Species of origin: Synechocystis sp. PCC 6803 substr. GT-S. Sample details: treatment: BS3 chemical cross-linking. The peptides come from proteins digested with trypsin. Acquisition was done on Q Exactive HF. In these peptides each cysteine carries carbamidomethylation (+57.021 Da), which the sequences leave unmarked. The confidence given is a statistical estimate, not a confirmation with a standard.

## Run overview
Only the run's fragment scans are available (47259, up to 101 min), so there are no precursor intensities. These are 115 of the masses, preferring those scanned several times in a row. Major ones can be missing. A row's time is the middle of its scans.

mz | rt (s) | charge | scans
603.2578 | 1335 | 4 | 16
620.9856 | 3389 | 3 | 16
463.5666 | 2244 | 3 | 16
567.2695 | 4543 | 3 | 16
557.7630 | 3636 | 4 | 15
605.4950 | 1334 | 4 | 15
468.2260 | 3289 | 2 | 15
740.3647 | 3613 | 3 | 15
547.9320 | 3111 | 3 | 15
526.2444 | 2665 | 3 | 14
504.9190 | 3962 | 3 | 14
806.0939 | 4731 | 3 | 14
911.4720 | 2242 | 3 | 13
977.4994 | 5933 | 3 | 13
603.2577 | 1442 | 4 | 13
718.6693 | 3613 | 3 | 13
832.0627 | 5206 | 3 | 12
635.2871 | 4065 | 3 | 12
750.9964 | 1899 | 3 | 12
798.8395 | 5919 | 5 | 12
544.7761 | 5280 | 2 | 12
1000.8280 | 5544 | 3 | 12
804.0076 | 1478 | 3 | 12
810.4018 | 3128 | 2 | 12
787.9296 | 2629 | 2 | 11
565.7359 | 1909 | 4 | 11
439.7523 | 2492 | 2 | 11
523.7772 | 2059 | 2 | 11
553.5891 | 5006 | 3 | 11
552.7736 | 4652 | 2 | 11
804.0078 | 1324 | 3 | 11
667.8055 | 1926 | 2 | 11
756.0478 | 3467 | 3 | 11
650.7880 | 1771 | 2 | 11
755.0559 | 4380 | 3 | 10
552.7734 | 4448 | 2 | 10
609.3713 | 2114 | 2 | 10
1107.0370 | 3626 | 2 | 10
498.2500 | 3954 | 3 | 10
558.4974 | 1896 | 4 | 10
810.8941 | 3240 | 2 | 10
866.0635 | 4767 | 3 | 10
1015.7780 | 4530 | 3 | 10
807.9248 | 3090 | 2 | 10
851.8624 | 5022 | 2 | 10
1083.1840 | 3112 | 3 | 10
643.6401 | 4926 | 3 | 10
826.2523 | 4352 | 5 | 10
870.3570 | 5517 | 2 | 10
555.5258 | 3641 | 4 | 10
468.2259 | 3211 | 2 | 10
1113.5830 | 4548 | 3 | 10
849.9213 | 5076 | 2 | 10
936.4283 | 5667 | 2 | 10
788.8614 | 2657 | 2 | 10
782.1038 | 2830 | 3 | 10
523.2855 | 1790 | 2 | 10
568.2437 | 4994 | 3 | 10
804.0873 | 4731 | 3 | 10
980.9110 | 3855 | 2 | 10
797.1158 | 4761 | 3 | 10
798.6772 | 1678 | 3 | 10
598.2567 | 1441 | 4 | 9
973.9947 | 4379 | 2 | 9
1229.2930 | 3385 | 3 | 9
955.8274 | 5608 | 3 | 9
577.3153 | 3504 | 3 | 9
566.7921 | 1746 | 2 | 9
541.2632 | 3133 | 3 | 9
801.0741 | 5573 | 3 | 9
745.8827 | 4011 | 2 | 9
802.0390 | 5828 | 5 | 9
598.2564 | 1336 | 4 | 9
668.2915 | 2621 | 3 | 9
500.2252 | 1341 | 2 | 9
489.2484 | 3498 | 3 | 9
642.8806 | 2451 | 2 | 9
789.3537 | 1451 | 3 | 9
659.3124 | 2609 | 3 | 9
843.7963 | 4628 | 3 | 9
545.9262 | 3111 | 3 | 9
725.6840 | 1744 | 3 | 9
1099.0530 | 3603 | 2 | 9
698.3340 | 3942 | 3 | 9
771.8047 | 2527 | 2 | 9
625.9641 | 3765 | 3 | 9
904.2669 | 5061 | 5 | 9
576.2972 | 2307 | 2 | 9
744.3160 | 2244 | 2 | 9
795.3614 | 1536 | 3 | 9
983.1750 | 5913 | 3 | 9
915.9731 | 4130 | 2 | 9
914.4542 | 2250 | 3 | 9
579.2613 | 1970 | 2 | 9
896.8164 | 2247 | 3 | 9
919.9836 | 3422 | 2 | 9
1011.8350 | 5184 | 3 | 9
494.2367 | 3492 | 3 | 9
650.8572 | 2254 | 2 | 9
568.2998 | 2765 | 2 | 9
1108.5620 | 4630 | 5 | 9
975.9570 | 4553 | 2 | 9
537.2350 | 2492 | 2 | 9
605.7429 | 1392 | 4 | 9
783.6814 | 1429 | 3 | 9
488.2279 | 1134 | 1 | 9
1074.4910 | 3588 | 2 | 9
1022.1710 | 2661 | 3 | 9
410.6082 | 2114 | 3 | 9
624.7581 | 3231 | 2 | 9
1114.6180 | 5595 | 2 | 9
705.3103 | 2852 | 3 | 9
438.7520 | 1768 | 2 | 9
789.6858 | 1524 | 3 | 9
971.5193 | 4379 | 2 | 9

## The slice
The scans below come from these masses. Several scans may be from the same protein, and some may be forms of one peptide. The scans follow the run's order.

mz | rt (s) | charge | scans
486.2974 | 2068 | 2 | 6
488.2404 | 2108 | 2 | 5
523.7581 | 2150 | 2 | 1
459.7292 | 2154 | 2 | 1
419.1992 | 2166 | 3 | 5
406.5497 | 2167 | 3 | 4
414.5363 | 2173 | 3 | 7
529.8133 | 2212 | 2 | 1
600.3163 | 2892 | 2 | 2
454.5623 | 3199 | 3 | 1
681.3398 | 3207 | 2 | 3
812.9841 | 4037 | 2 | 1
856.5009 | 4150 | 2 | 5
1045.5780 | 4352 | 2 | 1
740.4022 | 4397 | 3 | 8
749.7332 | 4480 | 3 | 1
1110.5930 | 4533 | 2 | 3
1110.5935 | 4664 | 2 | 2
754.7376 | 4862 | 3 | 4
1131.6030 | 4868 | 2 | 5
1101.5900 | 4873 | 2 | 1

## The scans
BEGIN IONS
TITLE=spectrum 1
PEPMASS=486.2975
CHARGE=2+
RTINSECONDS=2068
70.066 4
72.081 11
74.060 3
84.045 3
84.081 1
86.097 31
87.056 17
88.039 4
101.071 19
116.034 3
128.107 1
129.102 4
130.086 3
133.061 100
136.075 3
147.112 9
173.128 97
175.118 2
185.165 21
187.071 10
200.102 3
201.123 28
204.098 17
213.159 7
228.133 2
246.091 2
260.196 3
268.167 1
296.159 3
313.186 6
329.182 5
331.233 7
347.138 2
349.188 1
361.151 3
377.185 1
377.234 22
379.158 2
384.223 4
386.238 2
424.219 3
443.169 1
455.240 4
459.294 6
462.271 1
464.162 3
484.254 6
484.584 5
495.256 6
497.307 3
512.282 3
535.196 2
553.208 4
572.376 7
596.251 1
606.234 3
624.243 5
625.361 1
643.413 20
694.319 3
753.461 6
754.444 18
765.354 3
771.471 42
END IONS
Ions assigned: a2 (173.13) | y7 (771.47) | imm. L/I (86.10) | b2 (201.12) | y6 (643.41) | imm. Q (101.07) | y7-NH3 (754.44) | imm. V (72.08) | y1 (147.11) | y5 (572.38) | y3 (331.23) | y4 (459.29) | internal QAI (313.19) | b3 (329.18) | internal AIQA (384.22) | y1-H2O (129.10) | imm. Q-NH3 (84.05) | y2 (260.20) | internal QA (200.10) | y1-NH3 (130.09) | a1 (74.06) | y7(2+) (386.24) | internal VQ (228.13) | imm. K-NH3 (84.08)
Call: TVQAIQAIK (0.99)

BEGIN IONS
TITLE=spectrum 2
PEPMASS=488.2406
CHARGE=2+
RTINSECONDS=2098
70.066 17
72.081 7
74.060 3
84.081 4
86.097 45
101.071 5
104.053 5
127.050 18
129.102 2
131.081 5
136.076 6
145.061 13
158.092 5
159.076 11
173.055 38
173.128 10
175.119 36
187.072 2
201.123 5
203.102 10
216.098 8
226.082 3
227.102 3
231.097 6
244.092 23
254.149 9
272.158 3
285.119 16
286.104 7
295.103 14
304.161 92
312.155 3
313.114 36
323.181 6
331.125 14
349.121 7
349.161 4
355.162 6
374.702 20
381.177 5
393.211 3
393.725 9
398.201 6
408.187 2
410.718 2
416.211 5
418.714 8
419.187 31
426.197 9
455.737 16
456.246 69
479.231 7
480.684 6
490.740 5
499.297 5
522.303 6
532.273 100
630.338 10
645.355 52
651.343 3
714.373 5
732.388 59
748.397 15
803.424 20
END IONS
Ions assigned: y4 (532.27) | y2 (304.16) | y6 (732.39) | y5 (645.36) | imm. L/I (86.10) | b2 (173.06) | y1 (175.12) | b4-H2O (313.11) | y3 (419.19) | b3 (244.09) | y7 (803.42) | b4 (331.13) | a2 (145.06) | internal AS (159.08) | internal SI-CO (173.13) | internal ASI-H2O (254.15) | b5-H2O (426.20) | a3 (216.10) | precursor-H2O(2+) (479.23) | y5(2+) (323.18) | internal AS-CO (131.08) | internal SI (201.12) | y6-H2O (714.37) | y1-NH3 (158.09) | internal ASI (272.16) | b3-H2O (226.08) | y7-H2O(2+) (393.21) | internal DA (187.07)
Call: GDASILDER (0.99)

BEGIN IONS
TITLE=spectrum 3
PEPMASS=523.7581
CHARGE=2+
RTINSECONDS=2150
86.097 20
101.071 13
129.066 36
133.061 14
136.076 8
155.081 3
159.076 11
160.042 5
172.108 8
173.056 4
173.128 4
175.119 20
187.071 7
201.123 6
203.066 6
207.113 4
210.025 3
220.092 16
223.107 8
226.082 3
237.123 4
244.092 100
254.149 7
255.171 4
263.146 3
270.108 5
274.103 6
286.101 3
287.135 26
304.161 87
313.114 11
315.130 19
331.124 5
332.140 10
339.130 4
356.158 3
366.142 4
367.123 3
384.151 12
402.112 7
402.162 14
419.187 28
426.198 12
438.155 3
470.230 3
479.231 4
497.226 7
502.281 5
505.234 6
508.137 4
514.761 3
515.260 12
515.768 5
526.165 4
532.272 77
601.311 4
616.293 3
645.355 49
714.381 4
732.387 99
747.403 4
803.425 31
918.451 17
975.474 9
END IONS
Against scan 2, this peptide measures about 71.04 Da heavier. Recurring here: that scan's y1, y2, y3, y4, y5, y6 and y7. Moved by the same mass: that scan's b2 to 244.09 (b3 here), b3 to 315.13 (b4 here), b4 to 402.16 (b5 here).
Ions assigned: b3 (244.09) | y6 (732.39) | y2 (304.16) | y4 (532.27) | y5 (645.36) | b2 (129.07) | y7 (803.43) | y3 (419.19) | y2-NH3 (287.14) | y1 (175.12) | imm. L/I (86.10) | b4 (315.13) | y8 (918.45) | b5 (402.16) | a2 (101.07) | b5-H2O (384.15) | internal AS (159.08) | y9 (975.47) | internal DA (187.07) | internal DAS (274.10) | internal SI (201.12) | internal GDAS (331.12) | y6-H2O (714.38) | y9-H2O(2+) (479.23) | internal SI-CO (173.13) | internal GD (173.06) | b3-H2O (226.08)
Call: AGDASILDER (0.99)

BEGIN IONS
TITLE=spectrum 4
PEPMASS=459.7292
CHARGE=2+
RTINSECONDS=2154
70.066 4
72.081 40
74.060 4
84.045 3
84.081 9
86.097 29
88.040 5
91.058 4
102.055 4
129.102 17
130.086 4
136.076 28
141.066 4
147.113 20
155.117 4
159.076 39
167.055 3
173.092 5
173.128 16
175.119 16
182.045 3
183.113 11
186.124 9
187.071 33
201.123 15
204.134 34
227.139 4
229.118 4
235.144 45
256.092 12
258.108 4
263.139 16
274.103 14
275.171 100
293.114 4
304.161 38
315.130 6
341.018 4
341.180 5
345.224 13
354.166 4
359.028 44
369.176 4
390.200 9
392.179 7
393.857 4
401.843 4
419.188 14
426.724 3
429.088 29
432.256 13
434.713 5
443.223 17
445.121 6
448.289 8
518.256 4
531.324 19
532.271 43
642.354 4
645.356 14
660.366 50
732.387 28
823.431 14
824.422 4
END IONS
Compared with scan 2, the neutral mass is about 57.02 Da lighter. Shared peaks include that scan's y1, y2, y3, y4, y5 and y6. Shifted by that mass: scan 2's b3 to 187.07 (b2 here), b4 to 274.10 (b3 here).
Ions assigned: y4 (532.27) | a2 (159.08) | y2 (304.16) | b2 (187.07) | imm. L/I (86.10) | y6 (732.39) | y1 (175.12) | y5 (645.36) | b3 (274.10) | y3 (419.19) | b3-H2O (256.09) | a1 (88.04) | imm. E (102.06) | b4-H2O (369.18) | imm. E-H2O (84.05)
Call: DASILDER (0.99)

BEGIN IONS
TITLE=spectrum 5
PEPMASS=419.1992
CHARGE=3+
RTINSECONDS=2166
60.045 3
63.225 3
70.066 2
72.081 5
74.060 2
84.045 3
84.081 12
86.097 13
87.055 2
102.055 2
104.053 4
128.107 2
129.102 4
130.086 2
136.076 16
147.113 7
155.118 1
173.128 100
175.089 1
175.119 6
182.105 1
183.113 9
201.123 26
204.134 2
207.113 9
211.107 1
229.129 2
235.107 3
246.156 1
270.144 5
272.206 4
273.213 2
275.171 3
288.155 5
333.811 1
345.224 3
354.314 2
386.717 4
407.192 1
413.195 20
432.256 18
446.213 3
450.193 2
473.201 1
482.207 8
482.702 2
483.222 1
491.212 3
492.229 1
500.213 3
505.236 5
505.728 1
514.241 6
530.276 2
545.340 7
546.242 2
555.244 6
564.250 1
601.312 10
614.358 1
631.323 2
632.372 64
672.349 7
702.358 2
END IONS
Ions assigned: -
Call: unidentified

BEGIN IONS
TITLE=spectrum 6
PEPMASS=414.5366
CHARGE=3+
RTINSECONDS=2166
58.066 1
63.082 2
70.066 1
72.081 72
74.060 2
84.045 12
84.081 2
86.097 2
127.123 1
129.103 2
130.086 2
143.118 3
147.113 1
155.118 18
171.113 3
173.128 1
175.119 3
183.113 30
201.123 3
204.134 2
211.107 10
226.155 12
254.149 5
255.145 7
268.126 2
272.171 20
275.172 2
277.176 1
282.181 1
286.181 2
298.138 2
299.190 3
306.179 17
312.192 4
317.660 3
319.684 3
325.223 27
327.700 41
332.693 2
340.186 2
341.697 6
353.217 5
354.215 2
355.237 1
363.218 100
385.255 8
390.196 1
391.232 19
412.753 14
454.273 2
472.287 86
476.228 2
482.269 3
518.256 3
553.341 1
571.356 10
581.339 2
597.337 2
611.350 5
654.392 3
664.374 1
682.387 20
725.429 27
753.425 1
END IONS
Ions assigned: -
Call: unknown

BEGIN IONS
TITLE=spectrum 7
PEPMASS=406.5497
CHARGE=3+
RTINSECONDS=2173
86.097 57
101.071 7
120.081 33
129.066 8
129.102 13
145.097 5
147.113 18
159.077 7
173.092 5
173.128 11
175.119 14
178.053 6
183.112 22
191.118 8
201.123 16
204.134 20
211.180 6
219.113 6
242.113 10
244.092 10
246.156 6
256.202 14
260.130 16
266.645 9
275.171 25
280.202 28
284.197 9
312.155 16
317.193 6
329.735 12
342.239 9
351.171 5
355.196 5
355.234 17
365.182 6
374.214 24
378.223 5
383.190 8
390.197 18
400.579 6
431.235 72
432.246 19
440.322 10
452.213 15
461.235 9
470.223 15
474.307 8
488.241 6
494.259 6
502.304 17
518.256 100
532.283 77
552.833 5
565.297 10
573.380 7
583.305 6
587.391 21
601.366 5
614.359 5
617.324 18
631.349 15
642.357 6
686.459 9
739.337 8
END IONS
Ions assigned: y6 (518.26) | imm. L/I (86.10) | y3 (275.17) | y2 (204.13) | y7 (617.32) | y4 (390.20) | y1 (147.11) | b3-H2O (312.16) | a2 (201.12) | b5-H2O (470.22) | y1-H2O (129.10) | internal GAD (244.09) | y5 (461.24) | b4-H2O (383.19) | b6-H2O (583.31)
Call: EVTASLVGADAGK (0.99)

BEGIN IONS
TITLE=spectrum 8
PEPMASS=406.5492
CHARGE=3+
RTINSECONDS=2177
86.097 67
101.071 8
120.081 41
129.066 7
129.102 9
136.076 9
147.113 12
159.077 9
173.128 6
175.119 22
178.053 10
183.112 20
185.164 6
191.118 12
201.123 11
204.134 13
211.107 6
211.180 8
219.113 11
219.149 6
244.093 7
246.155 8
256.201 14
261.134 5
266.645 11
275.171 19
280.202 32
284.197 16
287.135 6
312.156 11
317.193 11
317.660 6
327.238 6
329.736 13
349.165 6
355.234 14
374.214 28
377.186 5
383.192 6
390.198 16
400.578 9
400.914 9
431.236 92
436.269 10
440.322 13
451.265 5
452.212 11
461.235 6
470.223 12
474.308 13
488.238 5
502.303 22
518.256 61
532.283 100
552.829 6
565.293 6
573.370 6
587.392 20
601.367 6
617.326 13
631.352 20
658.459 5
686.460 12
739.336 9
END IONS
Same precursor as scan 7 and at about the same time. Recurring here: that scan's y1, y2, y3, y4, y5, y6 and y7.
Ions assigned: imm. L/I (86.10) | y6 (518.26) | y3 (275.17) | y4 (390.20) | y2 (204.13) | y7 (617.33) | b5-H2O (470.22) | y1 (147.11) | a2 (201.12) | b3-H2O (312.16) | y1-H2O (129.10) | internal GAD (244.09) | b2-H2O (211.11) | y5 (461.24) | b4-H2O (383.19) | b5 (488.24)
Call: EVTASLVGADAGK (0.99)

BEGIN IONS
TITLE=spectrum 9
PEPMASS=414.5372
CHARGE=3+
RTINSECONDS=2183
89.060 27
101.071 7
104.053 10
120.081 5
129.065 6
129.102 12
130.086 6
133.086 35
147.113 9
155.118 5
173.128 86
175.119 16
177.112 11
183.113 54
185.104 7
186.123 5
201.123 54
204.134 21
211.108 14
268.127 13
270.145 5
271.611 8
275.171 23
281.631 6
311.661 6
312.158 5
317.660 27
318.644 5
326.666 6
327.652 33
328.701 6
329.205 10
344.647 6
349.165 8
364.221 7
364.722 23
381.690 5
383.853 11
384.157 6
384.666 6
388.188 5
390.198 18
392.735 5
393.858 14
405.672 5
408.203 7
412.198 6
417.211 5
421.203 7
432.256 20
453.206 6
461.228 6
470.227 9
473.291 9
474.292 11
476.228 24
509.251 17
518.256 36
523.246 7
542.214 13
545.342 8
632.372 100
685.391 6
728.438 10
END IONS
Ions assigned: -
Call: not identified

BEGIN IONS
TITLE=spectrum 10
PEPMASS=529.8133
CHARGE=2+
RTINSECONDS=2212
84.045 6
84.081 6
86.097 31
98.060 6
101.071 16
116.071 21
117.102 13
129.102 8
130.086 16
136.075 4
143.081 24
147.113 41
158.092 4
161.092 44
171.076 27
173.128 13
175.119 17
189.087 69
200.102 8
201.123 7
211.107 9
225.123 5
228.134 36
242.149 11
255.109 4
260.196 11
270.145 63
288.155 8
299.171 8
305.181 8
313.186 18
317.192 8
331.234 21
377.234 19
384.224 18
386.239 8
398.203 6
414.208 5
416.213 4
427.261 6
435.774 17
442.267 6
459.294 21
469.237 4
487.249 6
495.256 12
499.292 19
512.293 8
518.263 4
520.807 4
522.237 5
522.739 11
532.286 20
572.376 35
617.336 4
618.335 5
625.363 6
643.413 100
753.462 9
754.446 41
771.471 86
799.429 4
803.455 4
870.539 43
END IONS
Against scan 1, the neutral mass is about 87.03 Da heavier. Shared peaks include that scan's y1, y2, y3, y4, y5, y6, y7 and y7(2+). Moved by the same mass: scan 1's b2 to 288.16 (b3 here), b3 to 416.21 (b4 here).
Ions assigned: y6 (643.41) | y7 (771.47) | b2 (189.09) | b3-H2O (270.15) | a2 (161.09) | y8 (870.54) | y1 (147.11) | y7-NH3 (754.45) | internal VQ (228.13) | y5 (572.38) | imm. L/I (86.10) | b2-H2O (171.08) | y4 (459.29) | y3 (331.23) | internal QAI (313.19) | internal AIQA (384.22) | y8(2+) (435.77) | imm. Q (101.07) | y1-NH3 (130.09) | internal TV-CO (173.13) | y2 (260.20) | internal IQ (242.15) | internal QA (200.10) | internal VQA (299.17) | b3 (288.16) | y7(2+) (386.24) | y1-H2O (129.10) | internal TV (201.12) | imm. K-NH3 (84.08) | y8-NH3(2+) (427.26) | b5 (487.25) | b4-H2O (398.20) | imm. Q-NH3 (84.05) | y4-NH3 (442.27) | b4 (416.21) | b5-H2O (469.24) | b8 (799.43) | precursor-H2O(2+) (520.81)
Call: STVQAIQAIK (0.99)

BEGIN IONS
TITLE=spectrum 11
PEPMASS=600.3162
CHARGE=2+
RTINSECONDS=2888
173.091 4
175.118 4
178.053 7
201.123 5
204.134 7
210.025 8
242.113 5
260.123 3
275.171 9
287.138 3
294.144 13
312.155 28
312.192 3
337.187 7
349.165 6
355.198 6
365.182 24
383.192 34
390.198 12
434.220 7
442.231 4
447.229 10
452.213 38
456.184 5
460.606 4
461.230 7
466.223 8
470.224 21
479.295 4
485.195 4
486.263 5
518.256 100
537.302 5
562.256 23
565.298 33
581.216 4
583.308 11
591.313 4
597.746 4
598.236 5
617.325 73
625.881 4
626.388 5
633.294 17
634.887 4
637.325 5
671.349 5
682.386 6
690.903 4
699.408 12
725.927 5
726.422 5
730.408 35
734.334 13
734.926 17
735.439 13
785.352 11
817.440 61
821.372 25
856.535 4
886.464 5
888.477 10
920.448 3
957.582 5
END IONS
Against scan 8, this peptide measures about 18.01 Da lighter. Recurring here: that scan's y2, y3, y4, y5, y6 and y7. Moved by the same mass: scan 8's b5 to 470.22.
Ions assigned: y6 (518.26) | y7 (617.33) | y9 (817.44) | b5-H2O (452.21) | y8 (730.41) | b4 (383.19) | b6-H2O (565.30) | b3 (312.16) | b4-H2O (365.18) | b5 (470.22) | b3-H2O (294.14) | y4 (390.20) | b6 (583.31) | y10 (888.48) | y3 (275.17) | y2 (204.13) | y5 (461.23) | a4 (355.20) | a2 (201.12) | internal T(-h2o)AS (242.11) | y11(2+) (486.26) | precursor-H2O(2+) (591.31) | a5 (442.23)
Call: EVT(-h2o)ASLVGADAGK (0.75) or E(-h2o)VTASLVGADAGK (0.15)

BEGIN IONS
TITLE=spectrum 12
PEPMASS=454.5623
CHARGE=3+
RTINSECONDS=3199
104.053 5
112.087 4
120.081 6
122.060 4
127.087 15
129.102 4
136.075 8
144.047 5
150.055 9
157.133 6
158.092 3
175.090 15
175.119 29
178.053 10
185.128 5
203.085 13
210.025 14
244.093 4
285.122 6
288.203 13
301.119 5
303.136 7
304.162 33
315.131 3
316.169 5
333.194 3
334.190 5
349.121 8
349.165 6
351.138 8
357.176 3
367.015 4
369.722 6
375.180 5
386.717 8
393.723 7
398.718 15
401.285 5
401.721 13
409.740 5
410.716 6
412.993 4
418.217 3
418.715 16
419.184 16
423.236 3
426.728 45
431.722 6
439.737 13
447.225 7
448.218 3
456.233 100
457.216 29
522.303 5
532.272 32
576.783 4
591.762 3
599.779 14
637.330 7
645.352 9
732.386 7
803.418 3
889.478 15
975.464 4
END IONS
Compared with scan 3, the neutral mass is about 315.16 Da heavier. Shared peaks include scan 3's y1, y2, y3, y4, y5, y6, y7 and y9.
Ions assigned: y2 (304.16) | y4 (532.27) | y1 (175.12) | y3 (419.18) | a2 (175.09) | b2 (203.09) | y5 (645.35) | y6 (732.39) | imm. M (104.05) | b3 (316.17) | imm. R-NH3 (112.09) | y9 (975.46) | internal AGD (244.09) | y7 (803.42) | y1-NH3 (158.09) | internal LAGD (357.18) | internal AGDA (315.13)
Call: AMLAGDASILDER (0.99)

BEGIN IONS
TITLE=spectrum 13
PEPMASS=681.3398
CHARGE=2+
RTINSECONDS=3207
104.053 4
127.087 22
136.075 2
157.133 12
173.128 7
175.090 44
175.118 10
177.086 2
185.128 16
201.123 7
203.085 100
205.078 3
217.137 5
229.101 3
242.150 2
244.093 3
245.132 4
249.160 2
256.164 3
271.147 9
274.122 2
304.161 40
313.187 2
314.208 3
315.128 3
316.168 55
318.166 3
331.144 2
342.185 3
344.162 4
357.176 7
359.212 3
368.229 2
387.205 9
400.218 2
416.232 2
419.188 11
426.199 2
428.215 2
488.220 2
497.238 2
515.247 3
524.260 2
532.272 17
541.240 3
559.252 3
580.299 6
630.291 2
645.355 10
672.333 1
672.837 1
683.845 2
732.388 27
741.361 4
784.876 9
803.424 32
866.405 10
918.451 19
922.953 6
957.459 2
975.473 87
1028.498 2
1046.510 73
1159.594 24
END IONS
Same neutral mass as scan 12, at another charge and at about the same time. Shared peaks include scan 12's y1, y2, y3, y4, y5, y6, y7 and y9.
Ions assigned: b2 (203.09) | y9 (975.47) | y10 (1046.51) | b3 (316.17) | a2 (175.09) | y2 (304.16) | y7 (803.42) | y6 (732.39) | y11 (1159.59) | y8 (918.45) | y4 (532.27) | internal LA (185.13) | internal LA-CO (157.13) | y3 (419.19) | y5 (645.36) | y1 (175.12) | b4 (387.21) | internal SI-CO (173.13) | internal SI (201.12) | internal LAGD (357.18) | y11(2+) (580.30) | internal ML-CO (217.14) | imm. M (104.05) | internal ML (245.13) | y4-NH3 (515.25) | a4 (359.21) | internal AGDA (315.13) | b6 (559.25) | b6-H2O (541.24) | internal SIL (314.21) | internal AGD (244.09) | internal LAG (242.15) | y10-H2O (1028.50) | y9-H2O (957.46) | b7 (630.29) | precursor-H2O(2+) 13C (672.84) | precursor-H2O(2+) (672.33)
Call: AMLAGDASILDER (0.99)

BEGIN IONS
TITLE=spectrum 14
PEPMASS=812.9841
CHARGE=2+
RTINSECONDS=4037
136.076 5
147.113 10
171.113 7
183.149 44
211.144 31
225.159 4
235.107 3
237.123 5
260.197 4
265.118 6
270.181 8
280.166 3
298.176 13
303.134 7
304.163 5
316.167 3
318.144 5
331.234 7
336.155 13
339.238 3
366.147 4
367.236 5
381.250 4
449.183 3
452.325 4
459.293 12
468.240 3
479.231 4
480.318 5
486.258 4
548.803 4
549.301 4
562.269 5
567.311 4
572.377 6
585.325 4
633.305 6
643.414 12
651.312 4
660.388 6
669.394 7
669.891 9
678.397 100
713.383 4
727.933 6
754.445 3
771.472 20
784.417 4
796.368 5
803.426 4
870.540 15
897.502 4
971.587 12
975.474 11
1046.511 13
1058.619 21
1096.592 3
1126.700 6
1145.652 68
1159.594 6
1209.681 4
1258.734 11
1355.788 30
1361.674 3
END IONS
Against scan 10, this peptide measures about 566.34 Da heavier. Recurring here: that scan's y1, y2, y3, y4, y5, y6, y7 and y8.
Ions assigned: y13(2+) (678.40) | y11 (1145.65) | internal PI-CO (183.15) | internal PI (211.14) | y13 (1355.79) | y10 (1058.62) | y7 (771.47) | y8 (870.54) | internal PIS (298.18) | y4 (459.29) | y9 (971.59) | y6 (643.41) | y12 (1258.73) | y1 (147.11) | y13-NH3(2+) (669.89) | b3 (270.18) | y3 (331.23) | y13-H2O(2+) (669.39) | b2 (171.11) | y5 (572.38) | y14(2+) (727.93) | b4 (367.24) | b5 (480.32) | y2 (260.20) | internal PISSTV (585.33) | internal PISST (486.26) | a5 (452.33) | a4 (339.24) | internal PIS-H2O (280.17) | y7-NH3 (754.45)
Call: LGVPISSTVQAIQAIK (0.99)

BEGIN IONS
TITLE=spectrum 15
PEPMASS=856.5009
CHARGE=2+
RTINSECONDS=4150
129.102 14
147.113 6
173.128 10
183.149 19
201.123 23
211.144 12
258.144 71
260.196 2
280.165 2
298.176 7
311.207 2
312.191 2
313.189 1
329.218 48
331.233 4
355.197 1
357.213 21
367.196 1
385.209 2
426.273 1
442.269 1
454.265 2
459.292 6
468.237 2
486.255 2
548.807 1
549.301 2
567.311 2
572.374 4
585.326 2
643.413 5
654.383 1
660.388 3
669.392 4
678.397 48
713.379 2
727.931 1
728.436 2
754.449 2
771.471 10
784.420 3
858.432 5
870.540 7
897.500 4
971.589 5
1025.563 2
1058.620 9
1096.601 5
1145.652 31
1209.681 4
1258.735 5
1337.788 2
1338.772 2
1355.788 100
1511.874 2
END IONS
Compared with scan 14, this peptide measures about 87.03 Da heavier. Shared peaks include that scan's y8, y9, y10, y11, y12, y13, y13(2+) and y14(2+). Moved by the same mass: scan 14's b2 to 258.14 (b3 here), b3 to 357.21 (b4 here), b4 to 454.27 (b5 here).
Ions assigned: y13 (1355.79) | b3 (258.14) | a4 (329.22) | y13(2+) (678.40) | y11 (1145.65) | b2 (201.12) | b4 (357.21) | internal PI-CO (183.15) | y1-H2O (129.10) | internal PI (211.14) | a2 (173.13) | y7 (771.47) | y10 (1058.62) | internal PIS (298.18) | y8 (870.54) | y4 (459.29) | y1 (147.11) | y6 (643.41) | y9 (971.59) | y12 (1258.74) | y3 (331.23) | y13-H2O(2+) (669.39) | y5 (572.37) | y2 (260.20) | internal PISSTV (585.33) | y13-NH3 (1338.77) | b5 (454.27) | internal PISST (486.26) | y7-NH3 (754.45) | y13-H2O (1337.79) | internal PISS (385.21) | internal PIS-H2O (280.17) | y14(2+) 13C (728.44) | y15 (1511.87) | y14(2+) (727.93) | a5 (426.27) | internal QAI (313.19) | b7 (654.38) | y4-NH3 (442.27)
Call: SLGVPISSTVQAIQAIK (0.99)

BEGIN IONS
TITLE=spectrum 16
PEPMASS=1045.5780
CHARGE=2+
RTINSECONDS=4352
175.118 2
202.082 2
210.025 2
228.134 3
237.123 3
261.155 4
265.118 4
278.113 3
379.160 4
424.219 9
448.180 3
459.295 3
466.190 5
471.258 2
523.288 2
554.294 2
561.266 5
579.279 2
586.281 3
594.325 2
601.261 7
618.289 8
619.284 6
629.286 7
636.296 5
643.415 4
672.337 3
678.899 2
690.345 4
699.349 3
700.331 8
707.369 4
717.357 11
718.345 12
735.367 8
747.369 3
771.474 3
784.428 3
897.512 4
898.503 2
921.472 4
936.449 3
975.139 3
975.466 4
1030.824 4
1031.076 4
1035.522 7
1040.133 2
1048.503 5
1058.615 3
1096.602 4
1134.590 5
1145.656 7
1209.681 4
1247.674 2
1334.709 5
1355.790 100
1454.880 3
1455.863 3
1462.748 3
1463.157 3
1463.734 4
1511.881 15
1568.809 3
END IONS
Relative to scan 15, the neutral mass is about 378.15 Da heavier. Recurring here: that scan's y4, y6, y7, y10, y11, y13 and y15. Moved by the same mass: that scan's b2 to 579.28 (b5 here), b3 to 636.30 (b6 here), b4 to 735.37 (b7 here).
Ions assigned: y13 (1355.79) | y15 (1511.88) | b7-NH3 (718.35) | b7-H2O (717.36) | b7 (735.37) | b6-H2O (618.29) | y11 (1145.66) | b4 (466.19) | b6 (636.30) | b5-H2O (561.27) | b3 (379.16) | b2 (265.12) | a7 (707.37) | y6 (643.42) | y14 (1454.88) | b4-H2O (448.18) | y7 (771.47) | y10 (1058.62) | y4 (459.30) | a2 (237.12) | internal VQ (228.13) | internal YN (278.11) | b5 (579.28) | internal NS (202.08)
Call: TYNSLGVPISSTVQAIQAIK (0.99)

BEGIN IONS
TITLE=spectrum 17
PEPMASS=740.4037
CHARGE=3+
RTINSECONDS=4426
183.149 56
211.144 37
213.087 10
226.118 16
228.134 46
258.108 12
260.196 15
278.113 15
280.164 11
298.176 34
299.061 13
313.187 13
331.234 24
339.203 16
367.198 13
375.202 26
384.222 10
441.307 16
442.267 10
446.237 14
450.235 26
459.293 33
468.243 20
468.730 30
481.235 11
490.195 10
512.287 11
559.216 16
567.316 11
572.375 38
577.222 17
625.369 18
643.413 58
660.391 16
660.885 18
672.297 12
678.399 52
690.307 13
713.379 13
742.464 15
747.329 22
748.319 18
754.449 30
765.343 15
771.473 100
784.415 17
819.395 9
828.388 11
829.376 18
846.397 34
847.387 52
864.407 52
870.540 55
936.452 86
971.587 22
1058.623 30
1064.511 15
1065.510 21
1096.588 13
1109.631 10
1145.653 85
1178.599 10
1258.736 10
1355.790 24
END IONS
Relative to scan 16, this peptide measures about 129.05 Da heavier. The peaks in common include scan 16's y4, y6, y7, y10, y11 and y13. Moved by the same mass: that scan's b6 to 765.34 (b7 here), b7 to 864.41 (b8 here).
Ions assigned: y7 (771.47) | y11 (1145.65) | y6 (643.41) | internal PI-CO (183.15) | y8 (870.54) | b8-NH3 (847.39) | b8 (864.41) | y13(2+) (678.40) | internal VQ (228.13) | y5 (572.38) | internal PI (211.14) | b8-H2O (846.40) | internal PIS (298.18) | y4 (459.29) | y7-NH3 (754.45) | y10 (1058.62) | y13 (1355.79) | y3 (331.23) | y9 (971.59) | b7-H2O (747.33) | b7-NH3 (748.32) | b5-H2O (577.22) | b7 (765.34) | internal YN (278.11) | y2 (260.20) | b6-H2O (690.31) | internal QAI (313.19) | internal PIS-H2O (280.16) | b2-H2O (213.09) | y4-NH3 (442.27) | b4-H2O (490.20) | y12 (1258.74) | internal AIQA (384.22)
Call: ETYNSLGVPISSTVQAIQAIK (0.99)

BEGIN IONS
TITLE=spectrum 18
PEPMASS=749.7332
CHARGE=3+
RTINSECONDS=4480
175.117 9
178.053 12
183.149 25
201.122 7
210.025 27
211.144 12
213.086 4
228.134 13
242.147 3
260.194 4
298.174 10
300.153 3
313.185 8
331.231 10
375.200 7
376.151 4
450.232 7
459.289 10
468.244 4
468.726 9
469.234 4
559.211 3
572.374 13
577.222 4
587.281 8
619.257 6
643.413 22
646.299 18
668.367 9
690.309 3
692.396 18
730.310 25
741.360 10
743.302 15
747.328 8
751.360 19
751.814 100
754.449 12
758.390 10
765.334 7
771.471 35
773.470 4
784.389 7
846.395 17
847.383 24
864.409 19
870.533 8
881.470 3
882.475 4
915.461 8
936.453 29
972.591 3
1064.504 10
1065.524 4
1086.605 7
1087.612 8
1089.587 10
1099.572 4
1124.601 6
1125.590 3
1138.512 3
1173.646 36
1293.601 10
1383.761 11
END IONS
Compared with scan 17, the neutral mass is about 27.99 Da heavier. Recurring here: scan 17's b8, y2, y3, y4, y5, y6, y7 and y8. Moved by the same mass, divided by the ion's charge: scan 17's y10 to 1086.61, y11 to 1173.65, y13 to 1383.76, y13(2+) to 692.40.
Ions assigned: y11 (1173.65) | y7 (771.47) | b8-NH3 (847.38) | y6 (643.41) | b8 (864.41) | y13(2+) (692.40) | b8-H2O (846.40) | y5 (572.37) | y7-NH3 (754.45) | y13 (1383.76) | y4 (459.29) | y3 (331.23) | internal PIS (298.17) | b7-H2O (747.33) | y8 (870.53) | internal QAI (313.19) | y10 13C (1087.61) | b7 (765.33) | y10 (1086.61) | b5-H2O (577.22) | b2-H2O (213.09) | y2 (260.19) | b3-H2O (376.15) | b6-H2O (690.31)
Call: ETYNSLGVPISS(fo)TVQAIQAIK (0.65) or ETYNSLGVPISST(fo)VQAIQAIK (0.25)

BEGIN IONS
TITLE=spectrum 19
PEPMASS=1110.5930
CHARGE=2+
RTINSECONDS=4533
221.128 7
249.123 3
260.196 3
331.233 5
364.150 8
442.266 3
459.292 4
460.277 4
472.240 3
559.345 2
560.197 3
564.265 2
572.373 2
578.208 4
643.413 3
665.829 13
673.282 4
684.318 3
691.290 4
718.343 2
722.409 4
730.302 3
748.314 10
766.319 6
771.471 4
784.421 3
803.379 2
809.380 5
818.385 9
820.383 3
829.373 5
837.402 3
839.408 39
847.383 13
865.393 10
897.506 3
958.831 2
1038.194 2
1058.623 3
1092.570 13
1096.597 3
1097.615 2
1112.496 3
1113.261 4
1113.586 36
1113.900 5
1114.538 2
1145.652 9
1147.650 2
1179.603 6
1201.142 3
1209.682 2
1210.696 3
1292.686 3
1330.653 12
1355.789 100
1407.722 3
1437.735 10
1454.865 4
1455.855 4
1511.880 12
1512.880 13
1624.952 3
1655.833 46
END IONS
Relative to scan 17, the neutral mass is about 0.98 Da heavier. Shared peaks include scan 17's y3, y4, y5, y6, y7, y10, y11 and y13. Shifted by that mass: that scan's b7 to 766.32, b8 to 865.39.
Ions assigned: y13 (1355.79) | b8-H2O (847.38) | y15 13C (1512.88) | y15 (1511.88) | b8 (865.39) | b7-H2O (748.31) | y11 (1145.65) | b7 (766.32) | y3 (331.23) | b5-H2O (578.21) | y4 (459.29) | b6-H2O (691.29) | y14 (1454.87) | y7 (771.47) | y2 (260.20) | y6 (643.41) | y10 (1058.62) | a8 (837.40) | y4-NH3 (442.27) | y16 (1624.95) | y5 (572.37)
Call: ETYN(deam)SLGVPISSTVQAIQAIK (0.95)

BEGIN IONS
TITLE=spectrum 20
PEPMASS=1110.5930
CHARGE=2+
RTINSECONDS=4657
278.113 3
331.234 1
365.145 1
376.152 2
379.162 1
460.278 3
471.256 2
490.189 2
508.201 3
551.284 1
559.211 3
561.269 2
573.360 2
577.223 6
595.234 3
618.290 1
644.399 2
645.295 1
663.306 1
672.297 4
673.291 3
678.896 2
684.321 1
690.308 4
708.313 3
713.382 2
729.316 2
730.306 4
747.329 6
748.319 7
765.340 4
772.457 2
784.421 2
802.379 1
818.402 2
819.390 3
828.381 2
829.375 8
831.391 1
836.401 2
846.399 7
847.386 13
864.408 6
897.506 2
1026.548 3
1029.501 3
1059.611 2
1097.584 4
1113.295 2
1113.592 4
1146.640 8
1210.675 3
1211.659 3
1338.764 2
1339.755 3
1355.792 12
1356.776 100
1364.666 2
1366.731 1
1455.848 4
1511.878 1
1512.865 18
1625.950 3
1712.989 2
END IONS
Compared with scan 17, this peptide measures about 0.98 Da heavier. Recurring here: that scan's b7, b8 and y3. Moved by the same mass: that scan's y4 to 460.28, y5 to 573.36, y6 to 644.40, y7 to 772.46, y10 to 1059.61.
Ions assigned: y13 (1356.78) | y15 (1512.87) | b8-NH3 (847.39) | y11 (1146.64) | b8-H2O (846.40) | b7-NH3 (748.32) | b8 (864.41) | b5-H2O (577.22) | b7-H2O (747.33) | y14 (1455.85) | b7 (765.34) | b6-H2O (690.31) | y16 (1625.95) | b5 (595.23) | y4 (460.28) | b6 (708.31) | internal YN (278.11) | b4 (508.20) | y13-NH3 (1339.76) | y10 (1059.61) | y17 (1712.99) | b4-H2O (490.19) | y7 (772.46) | y6 (644.40) | y5 (573.36) | b3-H2O (376.15) | y13-H2O (1338.76) | y13(2+) (678.90) | internal YNS (365.15) | y3 (331.23) | internal TYN (379.16)
Call: ETYNSLGVPISSTVQAIQ(deam)AIK (0.99)

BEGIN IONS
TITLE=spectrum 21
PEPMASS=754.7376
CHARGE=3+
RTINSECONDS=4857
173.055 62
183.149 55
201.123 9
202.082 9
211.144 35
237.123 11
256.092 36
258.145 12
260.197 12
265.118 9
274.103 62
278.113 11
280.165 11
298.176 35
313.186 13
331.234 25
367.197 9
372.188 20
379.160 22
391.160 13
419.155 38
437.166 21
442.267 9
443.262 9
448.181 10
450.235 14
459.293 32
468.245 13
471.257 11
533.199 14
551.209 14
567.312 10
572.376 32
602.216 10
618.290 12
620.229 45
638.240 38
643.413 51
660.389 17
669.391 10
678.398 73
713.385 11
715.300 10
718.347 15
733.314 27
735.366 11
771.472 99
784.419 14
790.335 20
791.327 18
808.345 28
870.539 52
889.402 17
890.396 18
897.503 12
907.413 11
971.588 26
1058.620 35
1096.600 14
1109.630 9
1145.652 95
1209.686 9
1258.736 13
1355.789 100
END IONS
Against scan 17, the neutral mass is about 43.00 Da heavier. Recurring here: that scan's y7, y8, y9, y10, y11, y12, y13 and y13(2+). Shifted by that mass: scan 17's b7 to 808.35, b8 to 907.41.
Ions assigned: y13 (1355.79) | y7 (771.47) | y11 (1145.65) | y13(2+) (678.40) | b1 (173.06) | b2 (274.10) | internal PI-CO (183.15) | y8 (870.54) | y6 (643.41) | b5-H2O (620.23) | b3-H2O (419.16) | b5 (638.24) | b2-H2O (256.09) | internal PIS (298.18) | internal PI (211.14) | y10 (1058.62) | y4 (459.29) | y5 (572.38) | b7 (808.35) | b6-H2O (733.31) | y9 (971.59) | y3 (331.23) | internal TYN (379.16) | b3 (437.17) | internal NSLG (372.19) | b7-H2O (790.34) | b7-NH3 (791.33) | b8-NH3 (890.40) | b8-H2O (889.40) | b4-H2O (533.20) | b4 (551.21) | internal QAI (313.19) | y12 (1258.74) | internal SLG (258.15) | y2 (260.20) | internal TY-CO (237.12) | internal YN (278.11) | b8 (907.41) | internal PIS-H2O (280.17) | y13-H2O(2+) (669.39) | y4-NH3 (442.27) | internal NS (202.08) | internal SL (201.12) | internal TY (265.12)
Call: (carb)-ETYNSLGVPISSTVQAIQAIK (0.90)

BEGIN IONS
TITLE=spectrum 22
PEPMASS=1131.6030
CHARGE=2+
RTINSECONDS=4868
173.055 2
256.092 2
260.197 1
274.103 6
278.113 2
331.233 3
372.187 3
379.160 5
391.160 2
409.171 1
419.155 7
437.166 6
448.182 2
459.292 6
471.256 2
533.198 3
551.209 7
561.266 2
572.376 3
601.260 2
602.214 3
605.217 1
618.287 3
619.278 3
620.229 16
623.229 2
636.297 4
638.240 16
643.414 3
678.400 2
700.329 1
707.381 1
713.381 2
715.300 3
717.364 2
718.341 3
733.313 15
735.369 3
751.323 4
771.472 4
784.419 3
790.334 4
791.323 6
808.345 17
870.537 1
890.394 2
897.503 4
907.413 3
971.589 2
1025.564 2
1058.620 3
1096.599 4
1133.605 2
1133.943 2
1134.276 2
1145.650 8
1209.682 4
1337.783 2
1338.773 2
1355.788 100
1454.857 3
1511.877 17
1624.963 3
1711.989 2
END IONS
The same neutral mass as scan 21, in a different charge state and at about the same time. The peaks in common include scan 21's y6, y7, y8, y9, y10, y11, y13 and y13(2+).
Ions assigned: y13 (1355.79) | b7 (808.35) | y15 (1511.88) | b5 (638.24) | b5-H2O (620.23) | b6-H2O (733.31) | y11 (1145.65) | b3-H2O (419.16) | b4 (551.21) | b3 (437.17) | b7-NH3 (791.32) | y4 (459.29) | b2 (274.10) | internal TYN (379.16) | b7-H2O (790.33) | y7 (771.47) | b6 (751.32) | y14 (1454.86) | b4-H2O (533.20) | y6 (643.41) | y16 (1624.96) | y10 (1058.62) | y5 (572.38) | b8 (907.41) | internal NSLG (372.19) | y3 (331.23) | b2-H2O (256.09) | internal YN (278.11) | y9 (971.59) | y17 (1711.99) | b8-NH3 (890.39) | b1 (173.06) | y13(2+) (678.40) | y13-H2O (1337.78) | y8 (870.54) | y2 (260.20) | a3 (409.17)
Call: (carb)-ETYNSLGVPISSTVQAIQAIK (0.90)

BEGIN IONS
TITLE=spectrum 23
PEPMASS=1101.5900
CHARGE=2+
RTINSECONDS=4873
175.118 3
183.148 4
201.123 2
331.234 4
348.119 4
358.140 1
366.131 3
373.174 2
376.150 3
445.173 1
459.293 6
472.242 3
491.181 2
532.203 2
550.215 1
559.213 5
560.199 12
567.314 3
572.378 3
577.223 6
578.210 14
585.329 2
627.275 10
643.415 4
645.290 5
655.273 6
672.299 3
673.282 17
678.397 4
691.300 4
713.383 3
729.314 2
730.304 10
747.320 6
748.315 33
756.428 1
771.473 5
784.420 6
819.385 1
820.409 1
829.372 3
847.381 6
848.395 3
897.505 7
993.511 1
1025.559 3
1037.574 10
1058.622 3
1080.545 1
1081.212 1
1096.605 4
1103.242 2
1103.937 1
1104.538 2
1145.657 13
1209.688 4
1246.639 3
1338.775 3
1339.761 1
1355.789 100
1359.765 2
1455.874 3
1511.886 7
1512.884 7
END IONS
Relative to scan 17, this peptide measures about 17.02 Da lighter. Shared peaks include that scan's y4, y5, y6, y7, y10, y11, y13 and y13(2+). Shifted by that mass: that scan's b7 to 748.32, b8 to 847.38.
Ions assigned: y13 (1355.79) | b7 (748.32) | b6-H2O (673.28) | b5 (578.21) | y11 (1145.66) | b5-H2O (560.20) | b7-H2O (730.30) | y15 13C (1512.88) | y15 (1511.89) | y4 (459.29) | b8 (847.38) | y7 (771.47) | b6 (691.30) | y6 (643.42) | y3 (331.23) | y13(2+) (678.40) | internal YN(-nh3)S (348.12) | y5 (572.38) | b8-H2O (829.37) | y10 (1058.62) | y13-NH3 (1338.78) | b3-H2O (376.15) | internal PISSTV (585.33) | b4 (491.18) | internal SL (201.12) | a8 (819.39) | a5 (550.22)
Call: ETYN(-nh3)SLGVPISSTVQAIQAIK (0.75)

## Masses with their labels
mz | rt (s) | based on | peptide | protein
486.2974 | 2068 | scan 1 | TVQAIQAIK | apcB
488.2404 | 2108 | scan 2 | GDASILDER | apcB
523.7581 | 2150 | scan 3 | AGDASILDER | apcB
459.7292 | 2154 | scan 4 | DASILDER | apcB
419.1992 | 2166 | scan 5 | unknown | -
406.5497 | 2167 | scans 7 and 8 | EVTASLVGADAGK | apcB
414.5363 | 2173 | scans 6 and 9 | unknown | -
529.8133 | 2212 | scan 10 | STVQAIQAIK | apcB
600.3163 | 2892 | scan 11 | EVT(-h2o)ASLVGADAGK (site uncertain) | apcB
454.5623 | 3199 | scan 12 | AMLAGDASILDER | apcB
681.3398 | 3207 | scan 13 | AMLAGDASILDER | apcB
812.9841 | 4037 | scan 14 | LGVPISSTVQAIQAIK | apcB
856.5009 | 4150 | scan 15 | SLGVPISSTVQAIQAIK | apcB
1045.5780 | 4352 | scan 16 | TYNSLGVPISSTVQAIQAIK | apcB
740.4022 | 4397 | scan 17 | ETYNSLGVPISSTVQAIQAIK | apcB
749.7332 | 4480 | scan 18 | ETYNSLGVPISS(fo)TVQAIQAIK (site uncertain) | apcB
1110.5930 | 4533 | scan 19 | ETYN(deam)SLGVPISSTVQAIQAIK | apcB
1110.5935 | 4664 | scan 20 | ETYNSLGVPISSTVQAIQ(deam)AIK | apcB
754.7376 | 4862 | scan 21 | (carb)-ETYNSLGVPISSTVQAIQAIK | apcB
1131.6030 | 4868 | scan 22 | (carb)-ETYNSLGVPISSTVQAIQAIK | apcB
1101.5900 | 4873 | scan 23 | ETYN(-nh3)SLGVPISSTVQAIQAIK (uncertain) | apcB, if the peptide is right

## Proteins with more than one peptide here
- Scans 1, 2, 3, 4, 7, 8, 10, 11, 12, 13, 14, 15, 16, 17, 18, 19, 20, 21 and 22: 11 peptides of Allophycocyanin beta chain (apcB, Q01952). These scans cover residues 95-107 and 114-147 of its 161 residues. Scan 23 may belong here too.